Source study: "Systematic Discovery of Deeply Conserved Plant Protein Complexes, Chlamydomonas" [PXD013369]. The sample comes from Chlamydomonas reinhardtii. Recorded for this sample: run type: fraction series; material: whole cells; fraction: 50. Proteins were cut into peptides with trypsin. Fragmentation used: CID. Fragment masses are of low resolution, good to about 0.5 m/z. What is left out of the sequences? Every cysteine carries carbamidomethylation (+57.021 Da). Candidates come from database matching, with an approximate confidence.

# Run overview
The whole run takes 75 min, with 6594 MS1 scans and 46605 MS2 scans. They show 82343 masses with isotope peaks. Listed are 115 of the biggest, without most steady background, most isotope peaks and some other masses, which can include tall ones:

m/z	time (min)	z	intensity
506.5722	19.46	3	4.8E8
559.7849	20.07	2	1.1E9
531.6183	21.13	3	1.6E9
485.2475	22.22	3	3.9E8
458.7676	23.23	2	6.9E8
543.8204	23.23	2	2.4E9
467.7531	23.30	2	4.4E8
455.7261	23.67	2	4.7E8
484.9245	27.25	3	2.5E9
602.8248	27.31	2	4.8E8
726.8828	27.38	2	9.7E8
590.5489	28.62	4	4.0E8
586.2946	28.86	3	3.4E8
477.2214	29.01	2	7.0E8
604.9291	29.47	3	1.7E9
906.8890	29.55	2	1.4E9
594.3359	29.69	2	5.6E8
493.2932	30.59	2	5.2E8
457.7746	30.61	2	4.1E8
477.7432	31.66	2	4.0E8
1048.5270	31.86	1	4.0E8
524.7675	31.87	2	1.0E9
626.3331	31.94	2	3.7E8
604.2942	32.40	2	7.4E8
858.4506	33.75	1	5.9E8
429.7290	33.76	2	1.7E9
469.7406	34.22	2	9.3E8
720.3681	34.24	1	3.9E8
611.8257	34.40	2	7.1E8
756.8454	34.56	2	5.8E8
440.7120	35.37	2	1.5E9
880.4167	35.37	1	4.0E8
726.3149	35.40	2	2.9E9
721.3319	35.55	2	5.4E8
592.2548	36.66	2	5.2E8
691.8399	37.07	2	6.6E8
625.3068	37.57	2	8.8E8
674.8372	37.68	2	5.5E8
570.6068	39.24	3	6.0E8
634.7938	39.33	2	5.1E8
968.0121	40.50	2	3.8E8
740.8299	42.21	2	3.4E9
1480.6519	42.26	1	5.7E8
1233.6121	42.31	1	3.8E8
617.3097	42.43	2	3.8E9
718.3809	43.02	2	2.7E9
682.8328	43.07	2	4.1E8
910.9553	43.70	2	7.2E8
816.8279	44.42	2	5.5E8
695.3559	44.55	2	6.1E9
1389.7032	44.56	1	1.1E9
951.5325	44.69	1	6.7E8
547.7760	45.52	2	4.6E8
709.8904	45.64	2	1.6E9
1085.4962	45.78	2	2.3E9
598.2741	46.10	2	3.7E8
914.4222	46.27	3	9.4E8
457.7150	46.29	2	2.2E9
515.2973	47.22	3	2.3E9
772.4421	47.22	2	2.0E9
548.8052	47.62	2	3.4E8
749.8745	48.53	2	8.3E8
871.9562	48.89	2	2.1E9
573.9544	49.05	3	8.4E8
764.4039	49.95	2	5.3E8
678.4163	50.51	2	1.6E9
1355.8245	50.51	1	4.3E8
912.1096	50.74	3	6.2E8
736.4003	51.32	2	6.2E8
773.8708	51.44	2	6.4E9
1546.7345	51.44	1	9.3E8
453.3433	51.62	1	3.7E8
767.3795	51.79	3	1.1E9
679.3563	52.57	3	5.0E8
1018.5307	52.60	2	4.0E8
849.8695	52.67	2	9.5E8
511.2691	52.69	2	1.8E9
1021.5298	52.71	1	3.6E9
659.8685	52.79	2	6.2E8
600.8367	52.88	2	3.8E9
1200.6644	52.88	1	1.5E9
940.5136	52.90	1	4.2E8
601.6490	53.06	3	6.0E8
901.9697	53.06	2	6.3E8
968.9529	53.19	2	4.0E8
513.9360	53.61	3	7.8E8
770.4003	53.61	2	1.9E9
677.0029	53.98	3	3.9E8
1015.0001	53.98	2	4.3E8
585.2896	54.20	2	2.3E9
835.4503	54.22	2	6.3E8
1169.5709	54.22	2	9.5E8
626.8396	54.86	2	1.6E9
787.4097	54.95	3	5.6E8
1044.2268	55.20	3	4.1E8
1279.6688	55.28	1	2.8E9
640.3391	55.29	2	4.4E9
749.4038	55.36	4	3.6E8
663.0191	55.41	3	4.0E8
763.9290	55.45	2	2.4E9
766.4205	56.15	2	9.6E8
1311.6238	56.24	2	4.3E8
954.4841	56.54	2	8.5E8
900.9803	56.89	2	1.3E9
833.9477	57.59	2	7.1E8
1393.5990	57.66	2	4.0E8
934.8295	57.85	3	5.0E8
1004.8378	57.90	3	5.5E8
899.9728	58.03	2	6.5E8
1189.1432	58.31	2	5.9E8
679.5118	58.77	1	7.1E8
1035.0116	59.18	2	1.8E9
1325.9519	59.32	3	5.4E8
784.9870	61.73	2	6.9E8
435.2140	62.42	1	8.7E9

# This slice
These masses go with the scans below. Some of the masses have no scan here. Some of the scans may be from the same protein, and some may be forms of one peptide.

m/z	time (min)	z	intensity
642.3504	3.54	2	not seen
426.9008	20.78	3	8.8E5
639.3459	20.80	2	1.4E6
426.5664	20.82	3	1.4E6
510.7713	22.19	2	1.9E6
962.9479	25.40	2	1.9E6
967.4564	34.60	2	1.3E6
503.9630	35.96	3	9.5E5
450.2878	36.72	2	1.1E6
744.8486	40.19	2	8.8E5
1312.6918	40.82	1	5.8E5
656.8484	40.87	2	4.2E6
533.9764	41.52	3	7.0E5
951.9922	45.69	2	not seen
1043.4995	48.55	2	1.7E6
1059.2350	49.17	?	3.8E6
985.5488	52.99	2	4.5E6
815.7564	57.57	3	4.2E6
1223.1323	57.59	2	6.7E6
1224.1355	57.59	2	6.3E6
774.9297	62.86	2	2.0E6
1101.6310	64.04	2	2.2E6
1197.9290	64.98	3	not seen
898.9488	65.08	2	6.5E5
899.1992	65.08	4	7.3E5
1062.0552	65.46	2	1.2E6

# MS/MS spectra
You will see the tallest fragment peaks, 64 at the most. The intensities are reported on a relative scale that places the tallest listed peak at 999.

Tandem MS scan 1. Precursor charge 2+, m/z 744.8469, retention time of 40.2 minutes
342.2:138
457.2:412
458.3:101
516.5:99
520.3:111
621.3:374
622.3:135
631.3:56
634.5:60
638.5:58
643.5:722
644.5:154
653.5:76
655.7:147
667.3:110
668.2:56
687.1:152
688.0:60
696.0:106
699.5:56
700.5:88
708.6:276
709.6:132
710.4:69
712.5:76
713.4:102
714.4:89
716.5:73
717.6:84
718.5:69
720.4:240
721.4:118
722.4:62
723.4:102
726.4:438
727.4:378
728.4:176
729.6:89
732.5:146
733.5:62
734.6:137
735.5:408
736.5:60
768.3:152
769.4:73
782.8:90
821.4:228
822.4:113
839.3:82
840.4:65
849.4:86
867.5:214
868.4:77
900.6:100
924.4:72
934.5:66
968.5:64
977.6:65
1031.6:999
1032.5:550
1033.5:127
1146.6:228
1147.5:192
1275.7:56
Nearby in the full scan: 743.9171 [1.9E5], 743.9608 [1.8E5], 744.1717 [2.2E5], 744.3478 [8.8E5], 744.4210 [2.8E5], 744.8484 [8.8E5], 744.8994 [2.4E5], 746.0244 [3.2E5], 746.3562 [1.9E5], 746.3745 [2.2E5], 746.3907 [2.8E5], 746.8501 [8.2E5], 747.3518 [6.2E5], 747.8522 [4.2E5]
Interpreted peaks: 520.3: y4, 621.3: y5 +T, 720.4: y6 +V, 821.4: y7 +T, 934.5: y8 +L, 1031.6: y9 +P, 516.5: y9^2, 1146.6: y10 +D, 1275.7: y11 +E, 638.5: y11^2, 687.1: y12^2 +P, 342.2: b3 +DPE, 457.2: b4 +D, 667.3: b6 +PL, 768.3: b7 +T, 867.5: b8 +V, 968.5: b9 +T, 849.4: b8-H2O, 735.5: precursor-H2O^2, 458.3: b4 13C, 622.3: y5 13C, 668.2: b6 13C, 721.4: y6 13C, 769.4: b7 13C, 822.4: y7 13C, 868.4: b8 13C, 1032.5: y9 13C, 1147.5: y10 13C
Potential peptides:
1) DPEDPLTVTDETR as its M+1 isotope (0.99)
Source protein: Sm domain-containing protein (CHLRE_03g164101v5, A8IFM6)

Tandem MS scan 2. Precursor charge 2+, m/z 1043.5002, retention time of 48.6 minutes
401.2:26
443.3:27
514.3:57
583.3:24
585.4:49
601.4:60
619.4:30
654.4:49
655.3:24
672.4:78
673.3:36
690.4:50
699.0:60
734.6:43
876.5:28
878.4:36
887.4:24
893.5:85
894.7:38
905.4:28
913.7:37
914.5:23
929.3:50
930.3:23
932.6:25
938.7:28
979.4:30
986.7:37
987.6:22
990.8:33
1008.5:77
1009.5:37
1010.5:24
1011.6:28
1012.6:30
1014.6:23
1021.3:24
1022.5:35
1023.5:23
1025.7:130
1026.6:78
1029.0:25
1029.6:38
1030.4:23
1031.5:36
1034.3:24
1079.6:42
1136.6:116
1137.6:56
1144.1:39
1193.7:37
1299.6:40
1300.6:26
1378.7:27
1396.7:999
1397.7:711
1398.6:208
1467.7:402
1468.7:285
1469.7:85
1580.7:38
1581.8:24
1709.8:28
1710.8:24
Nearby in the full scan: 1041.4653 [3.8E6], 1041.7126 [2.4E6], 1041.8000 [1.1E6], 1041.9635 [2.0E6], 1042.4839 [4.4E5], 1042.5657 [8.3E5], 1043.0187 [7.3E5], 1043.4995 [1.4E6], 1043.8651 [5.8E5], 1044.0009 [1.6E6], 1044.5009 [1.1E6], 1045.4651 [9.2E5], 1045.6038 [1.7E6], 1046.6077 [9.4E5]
Interpreted peaks: 893.5: y8, 1008.5: y9 +D, 1079.6: y10 +A, 1136.6: y11 +G, 1299.6: y12 +Y, 1396.7: y13 +P, 699.0: y13^2, 1467.7: y14 +A, 734.6: y14^2, 1580.7: y15 +I, 619.4: b6, 690.4: b7 +A, 1193.7: b12, 1709.8: b17, 876.5: y8-NH3, 1378.7: y13-H2O, 401.2: b4-H2O, 601.4: b6-H2O, 672.4: b7-H2O, 932.6: b9-H2O, 673.3: b7-H2O 13C, 894.7: y8 13C, 1009.5: y9 13C, 1137.6: y11 13C, 1300.6: y12 13C, 1397.7: y13 13C, 1468.7: y14 13C, 1581.8: y15 13C, 1710.8: b17 13C
Potential peptides:
1) FLASSIAPYGADGCADITTR (0.99)
Source protein: Ferredoxin--nitrite reductase, chloroplastic (CHLRE_09g410750v5, A8J4P1)

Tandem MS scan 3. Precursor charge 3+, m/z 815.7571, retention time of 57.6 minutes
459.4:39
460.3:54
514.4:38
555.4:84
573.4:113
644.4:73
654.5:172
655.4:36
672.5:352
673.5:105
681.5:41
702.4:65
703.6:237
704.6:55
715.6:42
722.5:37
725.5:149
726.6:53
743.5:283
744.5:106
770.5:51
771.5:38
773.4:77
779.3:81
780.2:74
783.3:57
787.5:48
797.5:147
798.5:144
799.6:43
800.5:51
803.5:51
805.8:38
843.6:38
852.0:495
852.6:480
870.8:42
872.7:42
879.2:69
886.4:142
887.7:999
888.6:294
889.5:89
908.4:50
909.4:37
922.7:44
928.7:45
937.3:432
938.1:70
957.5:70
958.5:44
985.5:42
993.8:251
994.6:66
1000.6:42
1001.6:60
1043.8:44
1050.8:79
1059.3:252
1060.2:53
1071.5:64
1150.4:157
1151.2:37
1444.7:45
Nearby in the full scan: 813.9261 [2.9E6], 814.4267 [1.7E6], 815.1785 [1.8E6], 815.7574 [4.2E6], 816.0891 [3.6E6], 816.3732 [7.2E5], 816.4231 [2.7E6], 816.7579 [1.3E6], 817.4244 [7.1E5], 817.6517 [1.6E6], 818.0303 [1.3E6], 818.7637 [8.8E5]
Interpreted peaks: 459.4: y4, 703.6: y6 +PF, 888.6: y8 +AN, 1001.6: y9 +I, 803.5: y15^2, 852.0: y16^2 +P, 887.7: y17^2 +A, 937.3: y18^2 +V, 993.8: y19^2 +L, 1059.3: y20^2 +M, 460.3: b5, 573.4: b6 +L, 672.5: b7 +V, 743.5: b8 +A, 1444.7: b15, 779.3: b16^2 +I, 1150.4: b23^2, 800.5: y7-NH3, 555.4: b6-H2O, 654.5: b7-H2O, 725.5: b8-H2O, 770.5: b16-H2O^2, 655.4: b7-H2O 13C, 673.5: b7 13C, 704.6: y6 13C, 726.6: b8-H2O 13C, 744.5: b8 13C, 889.5: y8 13C
Potential peptides:
1) GTAVMLVAPSAGMEEIANPFLQAK (0.90)
Source protein: Sm domain-containing protein (CHLRE_03g164101v5, A8IFM6)

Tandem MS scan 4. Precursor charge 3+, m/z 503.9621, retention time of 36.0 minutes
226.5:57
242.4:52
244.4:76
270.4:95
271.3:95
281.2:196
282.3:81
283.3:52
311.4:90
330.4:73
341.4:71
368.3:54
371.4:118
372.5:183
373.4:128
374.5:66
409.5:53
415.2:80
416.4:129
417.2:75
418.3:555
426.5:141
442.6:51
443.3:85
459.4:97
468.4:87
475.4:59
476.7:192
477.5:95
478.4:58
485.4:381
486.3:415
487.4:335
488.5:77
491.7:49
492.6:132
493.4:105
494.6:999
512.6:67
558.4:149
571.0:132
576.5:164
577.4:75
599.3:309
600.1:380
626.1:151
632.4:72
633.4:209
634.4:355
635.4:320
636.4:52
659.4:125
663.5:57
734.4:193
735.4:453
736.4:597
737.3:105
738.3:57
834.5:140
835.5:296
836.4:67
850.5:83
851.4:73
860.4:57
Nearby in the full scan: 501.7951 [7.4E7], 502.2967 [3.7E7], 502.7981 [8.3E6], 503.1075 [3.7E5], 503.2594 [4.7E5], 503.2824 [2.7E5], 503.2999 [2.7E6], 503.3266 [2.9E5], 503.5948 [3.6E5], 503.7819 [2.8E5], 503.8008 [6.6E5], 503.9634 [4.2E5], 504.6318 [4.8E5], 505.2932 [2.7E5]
Interpreted peaks: 416.4: y3 +QLR, 244.4: y4^2 +A, 558.4: y5 +A, 659.4: y6 +T, 330.4: y6^2, 242.4: b2 +LK, 341.4: b3 +V, 426.5: b8^2, 512.6: b10^2 +TA, 270.4: y2-H2O, 626.1: y12-H2O^2
Potential peptides:
1) LKVPNGELTAAQLR (0.99)
Source protein: Ferredoxin--nitrite reductase, chloroplastic (CHLRE_09g410750v5, A8J4P1)

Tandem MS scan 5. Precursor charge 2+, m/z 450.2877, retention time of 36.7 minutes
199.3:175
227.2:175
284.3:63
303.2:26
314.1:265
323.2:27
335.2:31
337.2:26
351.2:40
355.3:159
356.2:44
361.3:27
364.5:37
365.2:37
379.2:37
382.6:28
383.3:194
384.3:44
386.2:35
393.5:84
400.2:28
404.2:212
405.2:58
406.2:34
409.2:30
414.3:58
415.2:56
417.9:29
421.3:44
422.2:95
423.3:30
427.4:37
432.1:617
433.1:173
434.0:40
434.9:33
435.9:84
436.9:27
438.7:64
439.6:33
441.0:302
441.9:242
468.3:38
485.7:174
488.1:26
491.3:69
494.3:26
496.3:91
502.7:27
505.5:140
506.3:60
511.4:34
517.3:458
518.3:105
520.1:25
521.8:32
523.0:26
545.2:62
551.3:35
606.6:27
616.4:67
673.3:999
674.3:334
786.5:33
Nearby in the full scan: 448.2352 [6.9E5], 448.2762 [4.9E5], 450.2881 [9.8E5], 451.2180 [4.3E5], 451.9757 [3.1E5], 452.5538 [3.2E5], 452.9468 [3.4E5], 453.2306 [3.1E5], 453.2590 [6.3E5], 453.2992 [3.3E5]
Interpreted peaks: 303.2: y2 +QR, 404.2: y3 +T, 517.3: y4 +L, 616.4: y5 +V, 673.3: y6 +G, 786.5: y7 +L, 227.2: b2 +LL, 284.3: b3 +G, 383.3: b4 +V, 496.3: b5 +L, 386.2: y3-H2O, 365.2: b4-H2O, 199.3: a2, 355.3: a4, 441.0: precursor-H2O^2, 384.3: b4 13C, 405.2: y3 13C, 518.3: y4 13C, 674.3: y6 13C
Potential peptides:
1) LLGVLTQR (0.99)
Source protein: DNA damage-binding protein 1 (CHLRE_10g432000v5, A0A2K3D9X5)

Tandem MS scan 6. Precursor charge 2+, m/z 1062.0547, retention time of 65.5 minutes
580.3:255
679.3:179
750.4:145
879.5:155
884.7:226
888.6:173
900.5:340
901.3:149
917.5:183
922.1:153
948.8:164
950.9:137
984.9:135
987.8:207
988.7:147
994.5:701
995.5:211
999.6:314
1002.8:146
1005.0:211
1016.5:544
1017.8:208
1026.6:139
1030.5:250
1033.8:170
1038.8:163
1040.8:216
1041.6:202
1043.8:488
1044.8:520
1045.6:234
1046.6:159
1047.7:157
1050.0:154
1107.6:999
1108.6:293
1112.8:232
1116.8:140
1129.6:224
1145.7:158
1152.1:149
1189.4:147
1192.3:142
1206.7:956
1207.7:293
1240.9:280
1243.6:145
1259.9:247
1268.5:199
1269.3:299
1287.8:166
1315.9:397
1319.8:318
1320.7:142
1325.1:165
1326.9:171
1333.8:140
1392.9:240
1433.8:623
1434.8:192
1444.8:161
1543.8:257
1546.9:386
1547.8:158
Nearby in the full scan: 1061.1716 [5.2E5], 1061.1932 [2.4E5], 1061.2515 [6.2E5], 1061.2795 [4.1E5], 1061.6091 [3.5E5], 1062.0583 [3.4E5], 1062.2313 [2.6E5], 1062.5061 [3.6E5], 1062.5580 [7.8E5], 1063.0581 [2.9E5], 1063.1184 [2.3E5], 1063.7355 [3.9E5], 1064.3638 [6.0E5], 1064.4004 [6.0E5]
Interpreted peaks: 580.3: y4, 679.3: y5 +V, 750.4: y6 +A, 879.5: y7 +E, 994.5: y8 +D, 1107.6: y9 +I, 1206.7: y10 +V, 1319.8: y11 +L, 1433.8: y12 +N, 1546.9: y13 +L, 917.5: b8, 1016.5: b9 +V, 1129.6: b10 +I, 1444.8: b13 +DEA, 1543.8: b14 +V, 900.5: b8-NH3, 901.3: b8-NH3 13C, 995.5: y8 13C, 1108.6: y9 13C, 1207.7: y10 13C, 1320.7: y11 13C, 1434.8: y12 13C, 1547.8: y13 13C
Potential peptides:
1) GYDQLLNLVIDEAVEYLR (0.99)
Source protein: Sm domain-containing protein (CHLRE_03g164101v5, A8IFM6)

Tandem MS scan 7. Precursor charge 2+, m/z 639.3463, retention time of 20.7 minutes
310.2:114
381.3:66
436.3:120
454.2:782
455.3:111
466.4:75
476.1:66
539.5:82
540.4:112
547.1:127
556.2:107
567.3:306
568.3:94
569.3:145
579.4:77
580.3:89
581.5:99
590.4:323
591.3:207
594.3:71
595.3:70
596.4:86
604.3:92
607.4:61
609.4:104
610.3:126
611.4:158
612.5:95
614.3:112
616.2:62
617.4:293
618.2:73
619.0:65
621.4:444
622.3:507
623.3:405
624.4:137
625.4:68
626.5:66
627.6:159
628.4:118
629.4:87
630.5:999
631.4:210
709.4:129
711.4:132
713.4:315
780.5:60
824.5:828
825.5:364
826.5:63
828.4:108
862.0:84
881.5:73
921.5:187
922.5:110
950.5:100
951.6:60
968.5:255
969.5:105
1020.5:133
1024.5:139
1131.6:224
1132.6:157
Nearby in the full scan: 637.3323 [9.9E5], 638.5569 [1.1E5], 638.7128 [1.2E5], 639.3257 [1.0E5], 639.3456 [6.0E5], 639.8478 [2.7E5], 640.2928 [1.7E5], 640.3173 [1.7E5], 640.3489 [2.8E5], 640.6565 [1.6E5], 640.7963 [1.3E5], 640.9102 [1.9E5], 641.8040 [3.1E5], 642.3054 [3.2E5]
Interpreted peaks: 310.2: y2 +YK, 454.2: y4 +GS, 569.3: y5 +D, 711.4: y7 +AA, 824.5: y8 +I, 921.5: y9 +P, 1020.5: y10 +V, 567.3: b5, 709.4: b7 +AA, 881.5: b9 +DG, 968.5: b10 +S, 1131.6: b11 +Y, 436.3: b4-H2O, 621.4: b6-NH3, 950.5: b10-H2O, 539.5: a5, 630.5: precursor-H2O^2, 455.3: y4 13C, 568.3: b5 13C, 825.5: y8 13C, 922.5: y9 13C, 969.5: b10 13C, 1132.6: b11 13C
Potential peptides:
1) TRVPIAADGSYK (0.99)
Source protein: Intradiol ring-cleavage dioxygenases domain-containing protein (CHLRE_15g640600v5, A0A2K3CWM9)

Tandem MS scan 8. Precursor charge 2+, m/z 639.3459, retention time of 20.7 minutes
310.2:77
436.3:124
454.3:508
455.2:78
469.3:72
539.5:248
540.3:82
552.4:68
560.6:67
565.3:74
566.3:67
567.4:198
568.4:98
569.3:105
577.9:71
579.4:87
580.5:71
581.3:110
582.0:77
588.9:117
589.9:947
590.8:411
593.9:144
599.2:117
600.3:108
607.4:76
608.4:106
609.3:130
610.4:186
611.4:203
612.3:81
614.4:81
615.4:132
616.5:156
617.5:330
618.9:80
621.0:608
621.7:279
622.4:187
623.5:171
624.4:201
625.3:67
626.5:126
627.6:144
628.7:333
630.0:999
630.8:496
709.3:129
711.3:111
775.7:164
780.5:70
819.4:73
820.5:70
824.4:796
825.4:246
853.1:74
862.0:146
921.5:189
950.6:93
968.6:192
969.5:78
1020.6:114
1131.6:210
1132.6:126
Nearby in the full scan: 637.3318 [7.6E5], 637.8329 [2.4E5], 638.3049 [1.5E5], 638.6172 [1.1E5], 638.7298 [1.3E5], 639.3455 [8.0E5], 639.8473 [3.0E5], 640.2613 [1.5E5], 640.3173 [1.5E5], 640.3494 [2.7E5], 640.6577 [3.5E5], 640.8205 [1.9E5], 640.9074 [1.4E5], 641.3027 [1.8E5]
Same precursor as scan 7 and at about the same time. The peaks in common include scan 7's b10, b11, y2, y5, y7, y8, y9 and y10.
Interpreted peaks: 310.2: y2 +YK, 569.3: y5 +DGS, 711.3: y7 +AA, 824.4: y8 +I, 921.5: y9 +P, 1020.6: y10 +V, 588.9: y11^2 +R, 567.4: b5, 709.3: b7 +AA, 968.6: b10 +DGS, 1131.6: b11 +Y, 436.3: b4-H2O, 950.6: b10-H2O, 610.4: a6, 454.3: y4 or b4, 630.0: precursor-H2O^2, 568.4: b5 13C, 825.4: y8 13C, 969.5: b10 13C, 1132.6: b11 13C
Potential peptides:
1) TRVPIAADGSYK (0.99)
Source protein: Intradiol ring-cleavage dioxygenases domain-containing protein (CHLRE_15g640600v5, A0A2K3CWM9)

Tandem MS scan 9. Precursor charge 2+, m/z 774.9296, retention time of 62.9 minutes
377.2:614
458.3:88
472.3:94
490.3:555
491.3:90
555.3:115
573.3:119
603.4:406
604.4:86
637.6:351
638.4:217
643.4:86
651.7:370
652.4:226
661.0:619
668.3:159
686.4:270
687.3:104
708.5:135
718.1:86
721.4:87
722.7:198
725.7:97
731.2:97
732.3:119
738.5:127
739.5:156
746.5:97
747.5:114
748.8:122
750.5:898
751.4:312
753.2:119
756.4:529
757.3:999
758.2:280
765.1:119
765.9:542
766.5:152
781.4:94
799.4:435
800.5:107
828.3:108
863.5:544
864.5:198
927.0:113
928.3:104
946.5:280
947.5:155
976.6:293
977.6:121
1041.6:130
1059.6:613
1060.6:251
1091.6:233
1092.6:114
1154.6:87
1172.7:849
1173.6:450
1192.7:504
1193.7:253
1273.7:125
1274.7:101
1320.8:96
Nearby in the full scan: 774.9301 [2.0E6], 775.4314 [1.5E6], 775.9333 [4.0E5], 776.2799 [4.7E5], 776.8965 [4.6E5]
Interpreted peaks: 377.2: y3 +TEK, 490.3: y4 +L, 603.4: y5 +I, 750.5: y6 +F, 863.5: y7 +L, 976.6: y8 +L, 1091.6: y9 +D, 1192.7: y10 +T, 1320.8: y11 +Q, 661.0: y11^2, 458.3: b4, 573.3: b5 +D, 686.4: b6 +L, 799.4: b7 +L, 946.5: b8 +F, 1059.6: b9 +I, 1172.7: b10 +L, 1273.7: b11 +T, 555.3: b5-H2O, 668.3: b6-H2O, 781.4: b7-H2O, 1041.6: b9-H2O, 1154.6: b10-H2O, 765.9: precursor-H2O^2, 491.3: y4 13C, 604.4: y5 13C, 687.3: b6 13C, 751.4: y6 13C, 800.5: b7 13C, 864.5: y7 13C, 947.5: b8 13C, 977.6: y8 13C, 1060.6: b9 13C, 1092.6: y9 13C, 1173.6: b10 13C, 1193.7: y10 13C, 1274.7: b11 13C
Potential peptides:
1) DLQTDLLFILTEK (0.99)
Source protein: DNA damage-binding protein 1 (CHLRE_10g432000v5, A0A2K3D9X5)

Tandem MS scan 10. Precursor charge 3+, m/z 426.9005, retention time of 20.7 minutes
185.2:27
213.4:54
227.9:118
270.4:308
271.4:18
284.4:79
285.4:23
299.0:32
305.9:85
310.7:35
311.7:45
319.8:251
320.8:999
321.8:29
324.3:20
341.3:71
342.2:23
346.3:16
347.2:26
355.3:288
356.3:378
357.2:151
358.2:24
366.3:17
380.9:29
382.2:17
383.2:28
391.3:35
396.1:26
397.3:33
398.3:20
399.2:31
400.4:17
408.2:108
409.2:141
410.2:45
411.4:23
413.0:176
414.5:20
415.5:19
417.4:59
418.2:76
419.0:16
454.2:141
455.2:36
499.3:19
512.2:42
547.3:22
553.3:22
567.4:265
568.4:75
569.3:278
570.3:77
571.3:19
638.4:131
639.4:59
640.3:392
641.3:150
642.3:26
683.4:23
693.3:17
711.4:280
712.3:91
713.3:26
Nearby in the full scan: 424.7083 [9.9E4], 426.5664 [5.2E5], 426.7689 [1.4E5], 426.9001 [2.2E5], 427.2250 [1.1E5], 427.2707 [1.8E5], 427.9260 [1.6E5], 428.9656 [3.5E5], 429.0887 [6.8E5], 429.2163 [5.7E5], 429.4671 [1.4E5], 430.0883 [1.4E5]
Interpreted peaks: 397.3: y3 +SYK, 454.2: y4 +G, 569.3: y5 +D, 640.3: y6 +A, 320.8: y6^2, 711.4: y7 +A, 356.3: y7^2, 567.4: b5, 638.4: b6 +A, 319.8: b6^2, 355.3: b7^2 +A, 227.9: b4^2 or y4^2, 413.0: b8^2 or y8^2, 455.2: y4 13C, 568.4: b5 13C, 570.3: y5 13C, 639.4: b6 13C, 641.3: y6 13C, 712.3: y7 13C
Potential peptides:
1) TRVPIAADGSYK as its M+1 isotope (0.99)
Source protein: Intradiol ring-cleavage dioxygenases domain-containing protein (CHLRE_15g640600v5, A0A2K3CWM9)

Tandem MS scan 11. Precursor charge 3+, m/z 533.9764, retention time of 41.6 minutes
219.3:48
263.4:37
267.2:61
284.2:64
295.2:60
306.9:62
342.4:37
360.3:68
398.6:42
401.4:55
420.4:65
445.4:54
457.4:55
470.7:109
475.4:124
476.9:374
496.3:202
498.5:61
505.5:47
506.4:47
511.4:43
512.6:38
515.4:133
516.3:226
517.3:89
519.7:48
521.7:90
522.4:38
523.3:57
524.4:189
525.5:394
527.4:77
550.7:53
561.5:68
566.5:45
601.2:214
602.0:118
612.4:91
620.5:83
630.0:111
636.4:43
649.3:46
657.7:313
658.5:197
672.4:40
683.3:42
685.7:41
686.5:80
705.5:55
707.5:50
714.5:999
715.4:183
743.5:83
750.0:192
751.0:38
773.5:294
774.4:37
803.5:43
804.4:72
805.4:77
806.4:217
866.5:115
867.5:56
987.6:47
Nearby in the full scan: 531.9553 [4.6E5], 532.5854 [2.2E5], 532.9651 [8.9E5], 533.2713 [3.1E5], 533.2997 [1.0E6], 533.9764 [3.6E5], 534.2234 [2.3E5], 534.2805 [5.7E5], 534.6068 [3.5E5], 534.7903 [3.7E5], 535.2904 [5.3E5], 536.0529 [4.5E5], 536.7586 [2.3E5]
Interpreted peaks: 360.3: y4, 475.4: y5 +D, 612.4: y6 +H, 683.3: y7 +A, 561.5: y11^2, 630.0: y12^2 +H, 714.5: y14^2 +GL, 476.9: y14^3, 743.5: y15^2 +G, 803.5: b8, 987.6: b10 +LA, 620.5: b12^2 +HD
Potential peptides:
1) LGGLHLLVLAHDGAGR as its M+1 isotope (0.99)
Source protein: DNA damage-binding protein 1 (CHLRE_10g432000v5, A0A2K3D9X5)

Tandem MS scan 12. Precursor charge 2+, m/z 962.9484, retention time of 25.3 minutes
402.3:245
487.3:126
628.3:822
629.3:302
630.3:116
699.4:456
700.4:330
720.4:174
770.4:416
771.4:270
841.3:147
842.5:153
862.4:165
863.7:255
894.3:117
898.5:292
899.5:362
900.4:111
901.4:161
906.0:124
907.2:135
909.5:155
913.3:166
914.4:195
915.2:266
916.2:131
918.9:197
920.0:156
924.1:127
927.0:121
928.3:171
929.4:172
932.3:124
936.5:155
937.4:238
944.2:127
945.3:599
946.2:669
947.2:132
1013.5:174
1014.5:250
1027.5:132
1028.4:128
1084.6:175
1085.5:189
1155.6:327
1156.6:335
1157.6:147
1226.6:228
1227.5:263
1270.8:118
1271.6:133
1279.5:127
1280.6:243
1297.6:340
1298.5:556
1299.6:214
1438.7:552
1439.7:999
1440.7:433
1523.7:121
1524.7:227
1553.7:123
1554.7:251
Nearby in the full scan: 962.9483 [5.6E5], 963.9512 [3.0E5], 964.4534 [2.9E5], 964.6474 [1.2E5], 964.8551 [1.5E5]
Interpreted peaks: 402.3: y4, 628.3: y6 +PE, 699.4: y7 +A, 898.5: y10 +GAA, 1013.5: y11 +D, 1084.6: y12 +A, 1155.6: y13 +A, 1270.8: y14 +D, 1438.7: y16 +PA, 1553.7: y17 +D, 863.7: y19^2 +TA, 487.3: b5, 1027.5: b11, 1226.6: b14 +GAA, 1297.6: b15 +A, 1523.7: b17 +PE, 894.3: b10-H2O, 1279.5: b15-H2O, 1280.6: b15-NH3, 770.4: y8 or b8, 841.3: b9 or y9, 629.3: y6 13C
Potential peptides:
1) AQTADPADAADGAAAPEPASK (0.99)
Source protein: THO complex subunit 5 (CHLRE_17g705550v5, A0A2K3CPA3)

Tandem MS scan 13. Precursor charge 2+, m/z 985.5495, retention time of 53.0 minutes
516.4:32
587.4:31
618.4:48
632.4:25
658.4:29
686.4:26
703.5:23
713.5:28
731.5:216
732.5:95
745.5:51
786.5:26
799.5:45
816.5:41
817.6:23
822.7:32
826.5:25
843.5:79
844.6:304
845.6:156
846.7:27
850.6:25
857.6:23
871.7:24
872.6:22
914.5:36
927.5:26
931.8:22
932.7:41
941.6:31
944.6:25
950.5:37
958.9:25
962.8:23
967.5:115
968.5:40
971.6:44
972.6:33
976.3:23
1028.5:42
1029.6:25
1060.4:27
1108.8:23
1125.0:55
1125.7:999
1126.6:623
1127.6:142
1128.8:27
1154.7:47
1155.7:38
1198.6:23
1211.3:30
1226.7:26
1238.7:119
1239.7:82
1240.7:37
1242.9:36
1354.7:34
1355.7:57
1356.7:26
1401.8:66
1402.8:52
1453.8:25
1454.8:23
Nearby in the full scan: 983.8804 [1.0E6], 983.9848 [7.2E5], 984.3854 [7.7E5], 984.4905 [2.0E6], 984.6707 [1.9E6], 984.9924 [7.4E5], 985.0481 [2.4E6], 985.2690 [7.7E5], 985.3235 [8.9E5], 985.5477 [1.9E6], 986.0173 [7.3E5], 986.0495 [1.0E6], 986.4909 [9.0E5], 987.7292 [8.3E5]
Interpreted peaks: 516.4: y6, 587.4: y7 +A, 658.4: y8 +A, 786.5: y10 +GA, 843.5: y11 +G, 914.5: y12 +A, 971.6: y13 +G, 1028.5: y14 +G, 1125.7: y15 +P, 1238.7: y16 +L, 1401.8: y17 +Y, 731.5: b6, 844.6: b7 +L, 941.6: b8 +P, 1453.8: b16, 713.5: b6-H2O, 703.5: a6, 816.5: a7, 732.5: b6 13C, 845.6: b7 13C, 972.6: y13 13C, 1029.6: y14 13C, 1239.7: y16 13C, 1402.8: y17 13C, 1454.8: b16 13C
Potential peptides:
1) ILVLEYLPGGAGGAAAGGGAVR as its M+1 isotope (0.99)
Source protein: DNA damage-binding protein 1 (CHLRE_10g432000v5, A0A2K3D9X5)

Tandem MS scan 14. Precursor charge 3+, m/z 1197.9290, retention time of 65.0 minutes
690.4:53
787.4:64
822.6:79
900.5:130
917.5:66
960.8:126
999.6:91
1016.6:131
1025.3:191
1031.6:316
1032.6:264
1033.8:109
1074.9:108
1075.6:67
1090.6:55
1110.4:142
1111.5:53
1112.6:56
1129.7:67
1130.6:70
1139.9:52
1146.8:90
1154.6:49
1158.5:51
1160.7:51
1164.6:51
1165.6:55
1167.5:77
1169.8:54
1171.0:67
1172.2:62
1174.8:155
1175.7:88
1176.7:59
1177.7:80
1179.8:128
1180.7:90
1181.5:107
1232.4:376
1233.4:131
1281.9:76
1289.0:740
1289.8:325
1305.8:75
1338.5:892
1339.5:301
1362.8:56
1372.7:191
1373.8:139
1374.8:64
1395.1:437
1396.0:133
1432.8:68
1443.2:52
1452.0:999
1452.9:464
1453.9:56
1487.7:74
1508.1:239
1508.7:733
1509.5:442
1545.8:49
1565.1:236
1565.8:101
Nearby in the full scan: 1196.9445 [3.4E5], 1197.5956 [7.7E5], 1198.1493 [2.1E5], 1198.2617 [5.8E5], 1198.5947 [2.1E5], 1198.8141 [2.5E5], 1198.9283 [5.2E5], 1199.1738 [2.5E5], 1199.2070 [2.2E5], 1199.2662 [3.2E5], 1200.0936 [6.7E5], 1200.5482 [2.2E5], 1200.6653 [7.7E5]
Interpreted peaks: 1031.6: y9, 1146.8: y10 +D, 1372.7: y12 +PE, 1487.7: y13 +D, 822.6: y14^2 +R, 960.8: y16^2 +YL, 1025.3: y17^2 +E, 1074.9: y18^2 +V, 1174.8: y20^2 +EA, 1232.4: y21^2 +D, 1289.0: y22^2 +I, 1338.5: y23^2 +V, 1395.1: y24^2 +L, 1452.0: y25^2 +N, 1508.7: y26^2 +L, 1565.1: y27^2 +L, 690.4: b6, 1016.6: b9 +NLV, 1129.7: b10 +I, 787.4: b7-NH3, 900.5: b8-NH3, 999.6: b9-NH3, 1112.6: b10-NH3, 1110.4: y19^2 or b19^2, 1032.6: y9 13C
Potential peptides:
1) GYDQLLNLVIDEAVEYLRDPEDPLTVTDETR (0.99)
Source protein: Sm domain-containing protein (CHLRE_03g164101v5, A8IFM6)

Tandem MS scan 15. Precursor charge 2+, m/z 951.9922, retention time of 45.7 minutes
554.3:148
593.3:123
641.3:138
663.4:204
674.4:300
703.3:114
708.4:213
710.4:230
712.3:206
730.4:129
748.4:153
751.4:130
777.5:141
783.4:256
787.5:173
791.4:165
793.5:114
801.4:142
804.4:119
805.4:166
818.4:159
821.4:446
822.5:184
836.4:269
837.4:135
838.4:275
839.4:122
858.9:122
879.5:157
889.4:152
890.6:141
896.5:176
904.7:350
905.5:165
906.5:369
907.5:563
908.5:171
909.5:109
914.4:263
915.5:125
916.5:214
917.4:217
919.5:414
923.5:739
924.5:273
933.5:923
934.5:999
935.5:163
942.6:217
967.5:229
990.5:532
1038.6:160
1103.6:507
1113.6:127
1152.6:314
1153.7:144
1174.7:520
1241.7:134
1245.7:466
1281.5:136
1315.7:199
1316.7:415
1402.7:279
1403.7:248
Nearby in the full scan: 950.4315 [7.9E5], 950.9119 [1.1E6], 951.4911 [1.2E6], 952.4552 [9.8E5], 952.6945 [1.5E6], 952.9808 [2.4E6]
Interpreted peaks: 554.3: y4, 710.4: y6 +GV, 838.4: y7 +Q, 967.5: y8 +E, 1038.6: y9 +A, 1152.6: y10 +N, 1315.7: y11 +Y, 1402.7: y12 +S, 821.4: y7-NH3, 917.4: b9-H2O, 836.4: a8, 942.6: precursor-H2O^2, 822.5: y7-NH3 13C, 839.4: y7 13C, 1153.7: y10 13C, 1403.7: y12 13C
Potential peptides:
1) SVSLLSYNAEQGVLEHR as its M+1 isotope (0.99)
Source protein: DNA damage-binding protein 1 (CHLRE_10g432000v5, A0A2K3D9X5)

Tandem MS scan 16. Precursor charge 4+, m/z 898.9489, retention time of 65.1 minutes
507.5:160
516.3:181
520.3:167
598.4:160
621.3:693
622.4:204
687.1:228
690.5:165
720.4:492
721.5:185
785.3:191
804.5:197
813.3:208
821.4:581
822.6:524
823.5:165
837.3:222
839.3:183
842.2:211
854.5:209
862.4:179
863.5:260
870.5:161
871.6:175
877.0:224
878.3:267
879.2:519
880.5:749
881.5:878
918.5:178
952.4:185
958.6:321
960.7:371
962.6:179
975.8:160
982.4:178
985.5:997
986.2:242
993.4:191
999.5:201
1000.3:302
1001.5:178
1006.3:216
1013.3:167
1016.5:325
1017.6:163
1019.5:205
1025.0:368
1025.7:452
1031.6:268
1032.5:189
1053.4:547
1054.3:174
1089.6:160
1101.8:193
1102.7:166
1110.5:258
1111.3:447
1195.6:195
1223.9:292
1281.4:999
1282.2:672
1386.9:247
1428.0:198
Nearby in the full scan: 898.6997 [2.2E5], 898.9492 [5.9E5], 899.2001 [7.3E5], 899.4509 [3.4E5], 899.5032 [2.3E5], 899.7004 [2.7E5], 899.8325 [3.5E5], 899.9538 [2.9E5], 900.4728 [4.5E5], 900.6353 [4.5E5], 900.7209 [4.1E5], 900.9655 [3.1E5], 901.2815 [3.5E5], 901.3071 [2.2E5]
Interpreted peaks: 520.3: y4, 621.3: y5 +T, 720.4: y6 +V, 821.4: y7 +T, 1031.6: y9 +PL, 516.3: y9^2, 879.2: y15^2, 960.7: y16^2 +Y, 1025.0: y17^2 +E, 690.5: b6, 804.5: b7 +N, 1016.5: b9 +LV, 837.3: b15^2, 918.5: b16^2 +Y, 1053.4: b18^2 +LR, 1223.9: b21^2 +DPE, 1281.4: b22^2 +D, 999.5: b9-NH3, 1110.5: b19^2 or y19^2, 622.4: y5 13C, 721.5: y6 13C, 1017.6: b9 13C, 1032.5: y9 13C
Potential peptides:
1) GYDQLLNLVIDEAVEYLRDPEDPLTVTDETR as its M+1 isotope (0.90)
2) GYDQLLN[+0.9840]LVIDEAVEYLRDPEDPLTVTDETR (0.05)
Source protein: Sm domain-containing protein (CHLRE_03g164101v5, A8IFM6)

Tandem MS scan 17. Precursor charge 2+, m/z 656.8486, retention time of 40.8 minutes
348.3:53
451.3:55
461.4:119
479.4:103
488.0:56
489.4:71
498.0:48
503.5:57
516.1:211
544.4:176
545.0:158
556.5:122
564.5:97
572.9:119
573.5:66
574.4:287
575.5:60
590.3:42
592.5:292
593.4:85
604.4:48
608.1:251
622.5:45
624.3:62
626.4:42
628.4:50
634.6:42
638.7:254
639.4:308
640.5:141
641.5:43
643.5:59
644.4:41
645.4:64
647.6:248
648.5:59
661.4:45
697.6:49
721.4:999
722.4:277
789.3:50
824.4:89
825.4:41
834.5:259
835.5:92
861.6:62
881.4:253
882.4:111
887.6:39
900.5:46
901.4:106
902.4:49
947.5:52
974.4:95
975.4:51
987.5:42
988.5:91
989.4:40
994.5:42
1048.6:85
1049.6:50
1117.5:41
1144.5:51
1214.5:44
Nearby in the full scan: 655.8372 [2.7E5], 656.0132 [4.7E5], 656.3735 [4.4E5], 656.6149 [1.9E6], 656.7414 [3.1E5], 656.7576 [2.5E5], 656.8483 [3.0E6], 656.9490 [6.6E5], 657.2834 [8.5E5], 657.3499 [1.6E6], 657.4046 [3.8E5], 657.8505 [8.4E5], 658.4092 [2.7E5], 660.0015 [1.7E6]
Interpreted peaks: 624.3: y6, 721.4: y7 +P, 834.5: y8 +I, 947.5: y9 +I, 1048.6: y10 +T, 479.4: b4, 592.5: b5 +I, 994.5: b9, 348.3: b3-H2O, 461.4: b4-H2O, 574.4: b5-H2O, 451.3: a4, 564.5: a5, 593.4: b5 13C, 722.4: y7 13C, 835.5: y8 13C, 1049.6: y10 13C
Potential peptides:
1) YTTIIPAAYGSR (0.99)
Source protein: Intradiol ring-cleavage dioxygenases domain-containing protein (CHLRE_15g640600v5, A0A2K3CWM9)

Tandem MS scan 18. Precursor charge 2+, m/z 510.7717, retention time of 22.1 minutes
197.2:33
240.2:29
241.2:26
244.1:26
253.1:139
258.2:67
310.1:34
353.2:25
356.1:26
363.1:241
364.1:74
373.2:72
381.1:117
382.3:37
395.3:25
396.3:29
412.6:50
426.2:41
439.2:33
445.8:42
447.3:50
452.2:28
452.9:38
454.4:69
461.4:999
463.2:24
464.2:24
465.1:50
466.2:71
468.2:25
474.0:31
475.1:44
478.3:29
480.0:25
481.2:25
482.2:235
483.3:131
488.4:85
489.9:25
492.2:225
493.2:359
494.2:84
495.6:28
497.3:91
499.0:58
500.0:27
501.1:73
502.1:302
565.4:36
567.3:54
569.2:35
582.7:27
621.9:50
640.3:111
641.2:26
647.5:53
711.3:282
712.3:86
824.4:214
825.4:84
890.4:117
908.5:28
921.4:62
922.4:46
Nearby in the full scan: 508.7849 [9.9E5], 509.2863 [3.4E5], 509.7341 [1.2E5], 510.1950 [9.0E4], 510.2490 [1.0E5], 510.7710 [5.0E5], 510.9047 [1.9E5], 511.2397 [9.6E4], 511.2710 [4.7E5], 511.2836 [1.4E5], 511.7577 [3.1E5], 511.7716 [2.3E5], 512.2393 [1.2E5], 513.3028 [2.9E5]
Relative to scan 8, the neutral mass is about 257.15 Da lighter. Recurring here: scan 8's y5, y7, y8 and y9.
Interpreted peaks: 569.2: y5, 640.3: y6 +A, 711.3: y7 +A, 824.4: y8 +I, 921.4: y9 +P, 461.4: y9^2, 197.2: b2 +VP, 381.1: b4 +IA, 567.3: b6 +AD, 363.1: b4-H2O, 353.2: a4, 502.1: precursor-H2O^2, 364.1: b4-H2O 13C, 382.3: b4 13C, 641.2: y6 13C, 712.3: y7 13C, 825.4: y8 13C, 922.4: y9 13C
Potential peptides:
1) VPIAADGSYK (0.99)
Source protein: Intradiol ring-cleavage dioxygenases domain-containing protein (CHLRE_15g640600v5, A0A2K3CWM9)

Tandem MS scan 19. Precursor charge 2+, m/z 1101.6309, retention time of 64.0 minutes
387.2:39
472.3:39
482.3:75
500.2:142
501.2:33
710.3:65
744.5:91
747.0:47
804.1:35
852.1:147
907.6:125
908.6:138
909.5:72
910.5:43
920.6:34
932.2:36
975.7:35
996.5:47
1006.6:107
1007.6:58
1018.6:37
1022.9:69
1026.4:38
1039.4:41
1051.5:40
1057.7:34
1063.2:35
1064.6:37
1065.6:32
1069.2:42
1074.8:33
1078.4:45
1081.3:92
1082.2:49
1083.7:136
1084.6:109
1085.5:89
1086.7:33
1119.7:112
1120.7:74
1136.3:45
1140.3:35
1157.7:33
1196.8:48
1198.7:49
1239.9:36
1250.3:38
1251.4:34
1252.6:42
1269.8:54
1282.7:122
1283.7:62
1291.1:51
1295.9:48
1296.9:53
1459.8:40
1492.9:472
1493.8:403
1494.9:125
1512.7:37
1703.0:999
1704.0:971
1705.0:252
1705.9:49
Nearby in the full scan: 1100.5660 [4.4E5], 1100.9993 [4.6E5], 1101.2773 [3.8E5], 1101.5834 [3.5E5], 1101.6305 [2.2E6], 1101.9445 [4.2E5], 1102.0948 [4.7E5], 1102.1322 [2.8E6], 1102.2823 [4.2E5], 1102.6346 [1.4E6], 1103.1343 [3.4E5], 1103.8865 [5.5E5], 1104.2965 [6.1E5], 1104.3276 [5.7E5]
Interpreted peaks: 744.5: y7, 907.6: y8 +Y, 1006.6: y9 +V, 1119.7: y10 +I, 1282.7: y11 +Y, 1492.9: y13 +PL, 747.0: y13^2, 1703.0: y15 +PL, 852.1: y15^2, 908.6: y16^2 +L, 387.2: b4, 500.2: b5 +L, 710.3: b7 +PL, 920.6: b9 +PL, 1083.7: b10 +Y, 1196.8: b11 +I, 1295.9: b12 +V, 482.3: b5-H2O, 472.3: a5, 501.2: b5 13C, 1007.6: y9 13C, 1084.6: b10 13C, 1120.7: y10 13C, 1283.7: y11 13C, 1493.8: y13 13C, 1704.0: y15 13C
Potential peptides:
1) SADLLPLPLYIVYSQLAAVR (0.99)
Source protein: THO complex subunit 5 (CHLRE_17g705550v5, A0A2K3CPA3)

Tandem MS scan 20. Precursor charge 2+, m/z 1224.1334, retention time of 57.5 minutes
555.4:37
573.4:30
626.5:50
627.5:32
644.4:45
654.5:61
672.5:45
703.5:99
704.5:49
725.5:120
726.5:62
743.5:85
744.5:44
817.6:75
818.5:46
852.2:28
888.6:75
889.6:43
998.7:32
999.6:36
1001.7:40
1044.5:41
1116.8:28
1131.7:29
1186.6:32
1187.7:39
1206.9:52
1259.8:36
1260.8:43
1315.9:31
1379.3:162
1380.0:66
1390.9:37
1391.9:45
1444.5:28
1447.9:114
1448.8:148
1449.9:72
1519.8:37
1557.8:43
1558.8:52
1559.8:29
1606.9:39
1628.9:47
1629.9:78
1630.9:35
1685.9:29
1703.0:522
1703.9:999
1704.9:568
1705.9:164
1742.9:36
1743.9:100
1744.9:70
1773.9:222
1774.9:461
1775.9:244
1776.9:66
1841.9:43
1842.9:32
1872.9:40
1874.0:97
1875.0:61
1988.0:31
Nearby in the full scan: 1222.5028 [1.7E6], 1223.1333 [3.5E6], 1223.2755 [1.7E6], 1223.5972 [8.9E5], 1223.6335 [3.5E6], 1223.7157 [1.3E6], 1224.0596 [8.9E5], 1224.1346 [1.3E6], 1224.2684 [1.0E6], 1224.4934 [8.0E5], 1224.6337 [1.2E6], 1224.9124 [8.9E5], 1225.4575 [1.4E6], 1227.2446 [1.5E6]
Interpreted peaks: 703.5: y6, 818.5: y7 +N[+0.9840], 889.6: y8 +A, 1131.7: y10 +EI, 1260.8: y11 +E, 1391.9: y12 +M, 1448.8: y13 +G, 1519.8: y14 +A, 1606.9: y15 +S, 1703.9: y16 +P, 1774.9: y17 +A, 1874.0: y18 +V, 573.4: b6, 672.5: b7 +V, 743.5: b8 +A, 998.7: b11 +PSA, 1186.6: b13 +GM, 1557.8: b16 +EEI, 1628.9: b17 +A, 1743.9: b18 +N[+0.9840], 1988.0: b20 +PF, 1685.9: y16-H2O, 555.4: b6-H2O, 654.5: b7-H2O, 725.5: b8-H2O, 644.4: a7, 704.5: y6 13C, 726.5: b8-H2O 13C, 744.5: b8 13C, 1449.9: y13 13C, 1704.9: y16 13C, 1744.9: b18 13C, 1775.9: y17 13C, 1875.0: y18 13C
Potential peptides:
1) GTAVMLVAPSAGMEEIAN[+0.9840]PFLQAK as its M+1 isotope (0.45)
2) GTAVMLVAPSAGMEEIANPFLQAK as its M+2 isotope (0.40)
Source protein: Sm domain-containing protein (CHLRE_03g164101v5, A8IFM6)

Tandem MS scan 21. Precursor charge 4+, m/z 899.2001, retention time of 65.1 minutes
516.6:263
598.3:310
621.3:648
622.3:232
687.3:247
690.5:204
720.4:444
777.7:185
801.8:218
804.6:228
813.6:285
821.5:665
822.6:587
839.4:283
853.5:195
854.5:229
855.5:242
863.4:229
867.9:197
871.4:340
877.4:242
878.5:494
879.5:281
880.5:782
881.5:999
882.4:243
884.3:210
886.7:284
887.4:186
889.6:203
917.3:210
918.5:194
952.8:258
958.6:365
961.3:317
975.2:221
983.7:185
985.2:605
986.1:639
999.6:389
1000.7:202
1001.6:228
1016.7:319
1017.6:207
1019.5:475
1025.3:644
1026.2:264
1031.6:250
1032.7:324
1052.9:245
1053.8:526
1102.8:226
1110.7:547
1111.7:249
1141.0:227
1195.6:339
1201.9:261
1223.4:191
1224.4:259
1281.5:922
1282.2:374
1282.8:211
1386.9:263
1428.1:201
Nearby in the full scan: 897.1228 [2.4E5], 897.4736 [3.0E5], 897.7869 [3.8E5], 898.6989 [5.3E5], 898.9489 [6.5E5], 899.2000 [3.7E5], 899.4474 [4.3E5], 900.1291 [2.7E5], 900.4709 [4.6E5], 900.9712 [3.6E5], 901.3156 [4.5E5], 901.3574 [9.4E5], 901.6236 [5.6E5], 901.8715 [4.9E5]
Interpreted peaks: 621.3: y5, 720.4: y6 +V, 821.5: y7 +T, 1031.6: y9 +PL, 516.6: y9^2, 1025.3: y17^2, 690.5: b6, 804.6: b7 +N, 1016.7: b9 +LV, 975.2: b17^2, 1281.5: b22^2, 622.3: y5 13C, 1017.6: b9 13C
Potential peptides:
1) GYDQLLNLVIDEAVEYLRDPEDPLTVTDETR as its M+2 isotope (0.90)
Source protein: Sm domain-containing protein (CHLRE_03g164101v5, A8IFM6)

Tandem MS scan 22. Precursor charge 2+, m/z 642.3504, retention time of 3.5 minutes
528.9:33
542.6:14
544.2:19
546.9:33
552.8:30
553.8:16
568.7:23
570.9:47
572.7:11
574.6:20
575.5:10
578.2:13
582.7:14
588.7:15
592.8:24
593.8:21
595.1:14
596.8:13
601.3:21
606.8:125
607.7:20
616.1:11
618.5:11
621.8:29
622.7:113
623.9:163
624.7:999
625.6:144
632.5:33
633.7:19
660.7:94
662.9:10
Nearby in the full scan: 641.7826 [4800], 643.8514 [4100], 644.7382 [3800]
Interpreted peaks: none made
Potential peptides: no peptide assigned

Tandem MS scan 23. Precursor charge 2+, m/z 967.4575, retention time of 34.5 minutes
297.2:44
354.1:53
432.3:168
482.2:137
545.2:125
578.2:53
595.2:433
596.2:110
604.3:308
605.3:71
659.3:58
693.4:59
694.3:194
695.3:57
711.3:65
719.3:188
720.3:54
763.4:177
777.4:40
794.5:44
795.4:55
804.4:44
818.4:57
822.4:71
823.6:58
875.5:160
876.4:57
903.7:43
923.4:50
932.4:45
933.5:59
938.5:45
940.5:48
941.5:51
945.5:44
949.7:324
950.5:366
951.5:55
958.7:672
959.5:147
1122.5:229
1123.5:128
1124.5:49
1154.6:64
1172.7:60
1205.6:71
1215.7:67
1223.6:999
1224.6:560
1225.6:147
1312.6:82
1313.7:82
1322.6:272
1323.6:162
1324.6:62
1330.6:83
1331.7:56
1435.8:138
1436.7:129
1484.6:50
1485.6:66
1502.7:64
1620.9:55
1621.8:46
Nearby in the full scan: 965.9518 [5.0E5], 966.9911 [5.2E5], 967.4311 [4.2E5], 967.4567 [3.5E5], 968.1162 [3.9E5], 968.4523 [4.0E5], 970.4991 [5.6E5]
Interpreted peaks: 432.3: y4, 604.3: y6 +GD, 719.3: y7 +D, 818.4: y8 +V, 875.5: y9 +G, 1122.5: y11 +CS, 1223.6: y12 +T, 1322.6: y13 +V, 1435.8: y14 +L, 1620.9: y16 +GQ, 903.7: y18^2 +GQ, 711.3: b7, 1215.7: b12, 1330.6: b13 +D, 1502.7: b15 +GD, 945.5: y10-NH3, 1205.6: y12-H2O, 297.2: b3-NH3, 354.1: b4-NH3, 482.2: b5-NH3, 595.2: b6-NH3, 693.4: b7-H2O, 694.3: b7-NH3, 794.5: b8-H2O, 795.4: b8-NH3, 1312.6: b13-H2O, 1313.7: b13-NH3, 1484.6: b15-H2O, 1485.6: b15-NH3, 958.7: precursor-H2O^2, 596.2: b6-NH3 13C, 605.3: y6 13C, 695.3: b7-NH3 13C, 720.3: y7 13C, 876.4: y9 13C, 1123.5: y11 13C, 1224.6: y12 13C, 1323.6: y13 13C, 1331.7: b13 13C, 1436.7: y14 13C, 1621.8: y16 13C
Potential peptides:
1) QGQGQLVTCSGVDGDGSLR (0.99)
Source protein: DNA damage-binding protein 1 (CHLRE_10g432000v5, A0A2K3D9X5)

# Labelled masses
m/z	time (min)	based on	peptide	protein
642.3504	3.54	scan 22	unknown	-
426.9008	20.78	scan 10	TRVPIAADGSYK as its M+1 isotope	Intradiol ring-cleavage dioxygenases domain-containing protein (A0A2K3CWM9)
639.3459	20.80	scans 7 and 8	TRVPIAADGSYK	Intradiol ring-cleavage dioxygenases domain-containing protein (A0A2K3CWM9)
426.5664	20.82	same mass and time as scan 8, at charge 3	TRVPIAADGSYK	Intradiol ring-cleavage dioxygenases domain-containing protein (A0A2K3CWM9)
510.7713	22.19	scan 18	VPIAADGSYK	Intradiol ring-cleavage dioxygenases domain-containing protein (A0A2K3CWM9)
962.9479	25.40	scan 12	AQTADPADAADGAAAPEPASK	THO complex subunit 5 (A0A2K3CPA3)
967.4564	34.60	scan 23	QGQGQLVTCSGVDGDGSLR	DNA damage-binding protein 1 (A0A2K3D9X5)
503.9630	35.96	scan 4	LKVPNGELTAAQLR	Ferredoxin--nitrite reductase, chloroplastic (A8J4P1)
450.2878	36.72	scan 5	LLGVLTQR	DNA damage-binding protein 1 (A0A2K3D9X5)
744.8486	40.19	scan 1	DPEDPLTVTDETR as its M+1 isotope	Sm domain-containing protein (A8IFM6)
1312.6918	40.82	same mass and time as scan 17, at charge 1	YTTIIPAAYGSR	Intradiol ring-cleavage dioxygenases domain-containing protein (A0A2K3CWM9)
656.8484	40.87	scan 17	YTTIIPAAYGSR	Intradiol ring-cleavage dioxygenases domain-containing protein (A0A2K3CWM9)
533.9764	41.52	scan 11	LGGLHLLVLAHDGAGR as its M+1 isotope	DNA damage-binding protein 1 (A0A2K3D9X5)
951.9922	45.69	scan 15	SVSLLSYNAEQGVLEHR as its M+1 isotope	DNA damage-binding protein 1 (A0A2K3D9X5)
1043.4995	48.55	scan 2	FLASSIAPYGADGCADITTR	Ferredoxin--nitrite reductase, chloroplastic (A8J4P1)
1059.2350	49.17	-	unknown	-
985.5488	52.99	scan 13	ILVLEYLPGGAGGAAAGGGAVR as its M+1 isotope	DNA damage-binding protein 1 (A0A2K3D9X5)
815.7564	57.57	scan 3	GTAVMLVAPSAGMEEIANPFLQAK	Sm domain-containing protein (A8IFM6)
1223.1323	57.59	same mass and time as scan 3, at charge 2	GTAVMLVAPSAGMEEIANPFLQAK	Sm domain-containing protein (A8IFM6)
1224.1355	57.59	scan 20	GTAVMLVAPSAGMEEIAN[+0.9840]PFLQAK as its M+1 isotope (uncertain)	Sm domain-containing protein (A8IFM6)
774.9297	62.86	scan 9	DLQTDLLFILTEK	DNA damage-binding protein 1 (A0A2K3D9X5)
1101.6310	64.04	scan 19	SADLLPLPLYIVYSQLAAVR	THO complex subunit 5 (A0A2K3CPA3)
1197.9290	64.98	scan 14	GYDQLLNLVIDEAVEYLRDPEDPLTVTDETR	Sm domain-containing protein (A8IFM6)
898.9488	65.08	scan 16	GYDQLLNLVIDEAVEYLRDPEDPLTVTDETR as its M+1 isotope	Sm domain-containing protein (A8IFM6)
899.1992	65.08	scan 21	GYDQLLNLVIDEAVEYLRDPEDPLTVTDETR as its M+2 isotope	Sm domain-containing protein (A8IFM6)
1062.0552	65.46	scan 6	GYDQLLNLVIDEAVEYLR	Sm domain-containing protein (A8IFM6)

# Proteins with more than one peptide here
- Scans 1, 3, 6, 14, 16, 20 and 21: 4 peptides of Sm domain-containing protein (CHLRE_03g164101v5, A8IFM6). These scans cover residues 36-66 and 75-98 of its 109 residues.
- Scans 2 and 4: 2 peptides of Ferredoxin--nitrite reductase, chloroplastic (CHLRE_09g410750v5, A8J4P1). These scans cover residues 138-171 of its 589 residues.
- Scans 5, 9, 11, 13, 15 and 23: 6 peptides of DNA damage-binding protein 1 (CHLRE_10g432000v5, A0A2K3D9X5). These scans cover residues 84-96, 311-326, 426-444, 828-835, 935-956 and 1038-1054 of its 1242 residues.
- Scans 7, 8, 10, 17 and 18: 3 peptides of Intradiol ring-cleavage dioxygenases domain-containing protein (CHLRE_15g640600v5, A0A2K3CWM9). These scans cover residues 247-270 of its 340 residues.
- Scans 12 and 19: 2 peptides of THO complex subunit 5 (CHLRE_17g705550v5, A0A2K3CPA3). These scans cover residues 197-216 and 240-260 of its 858 residues.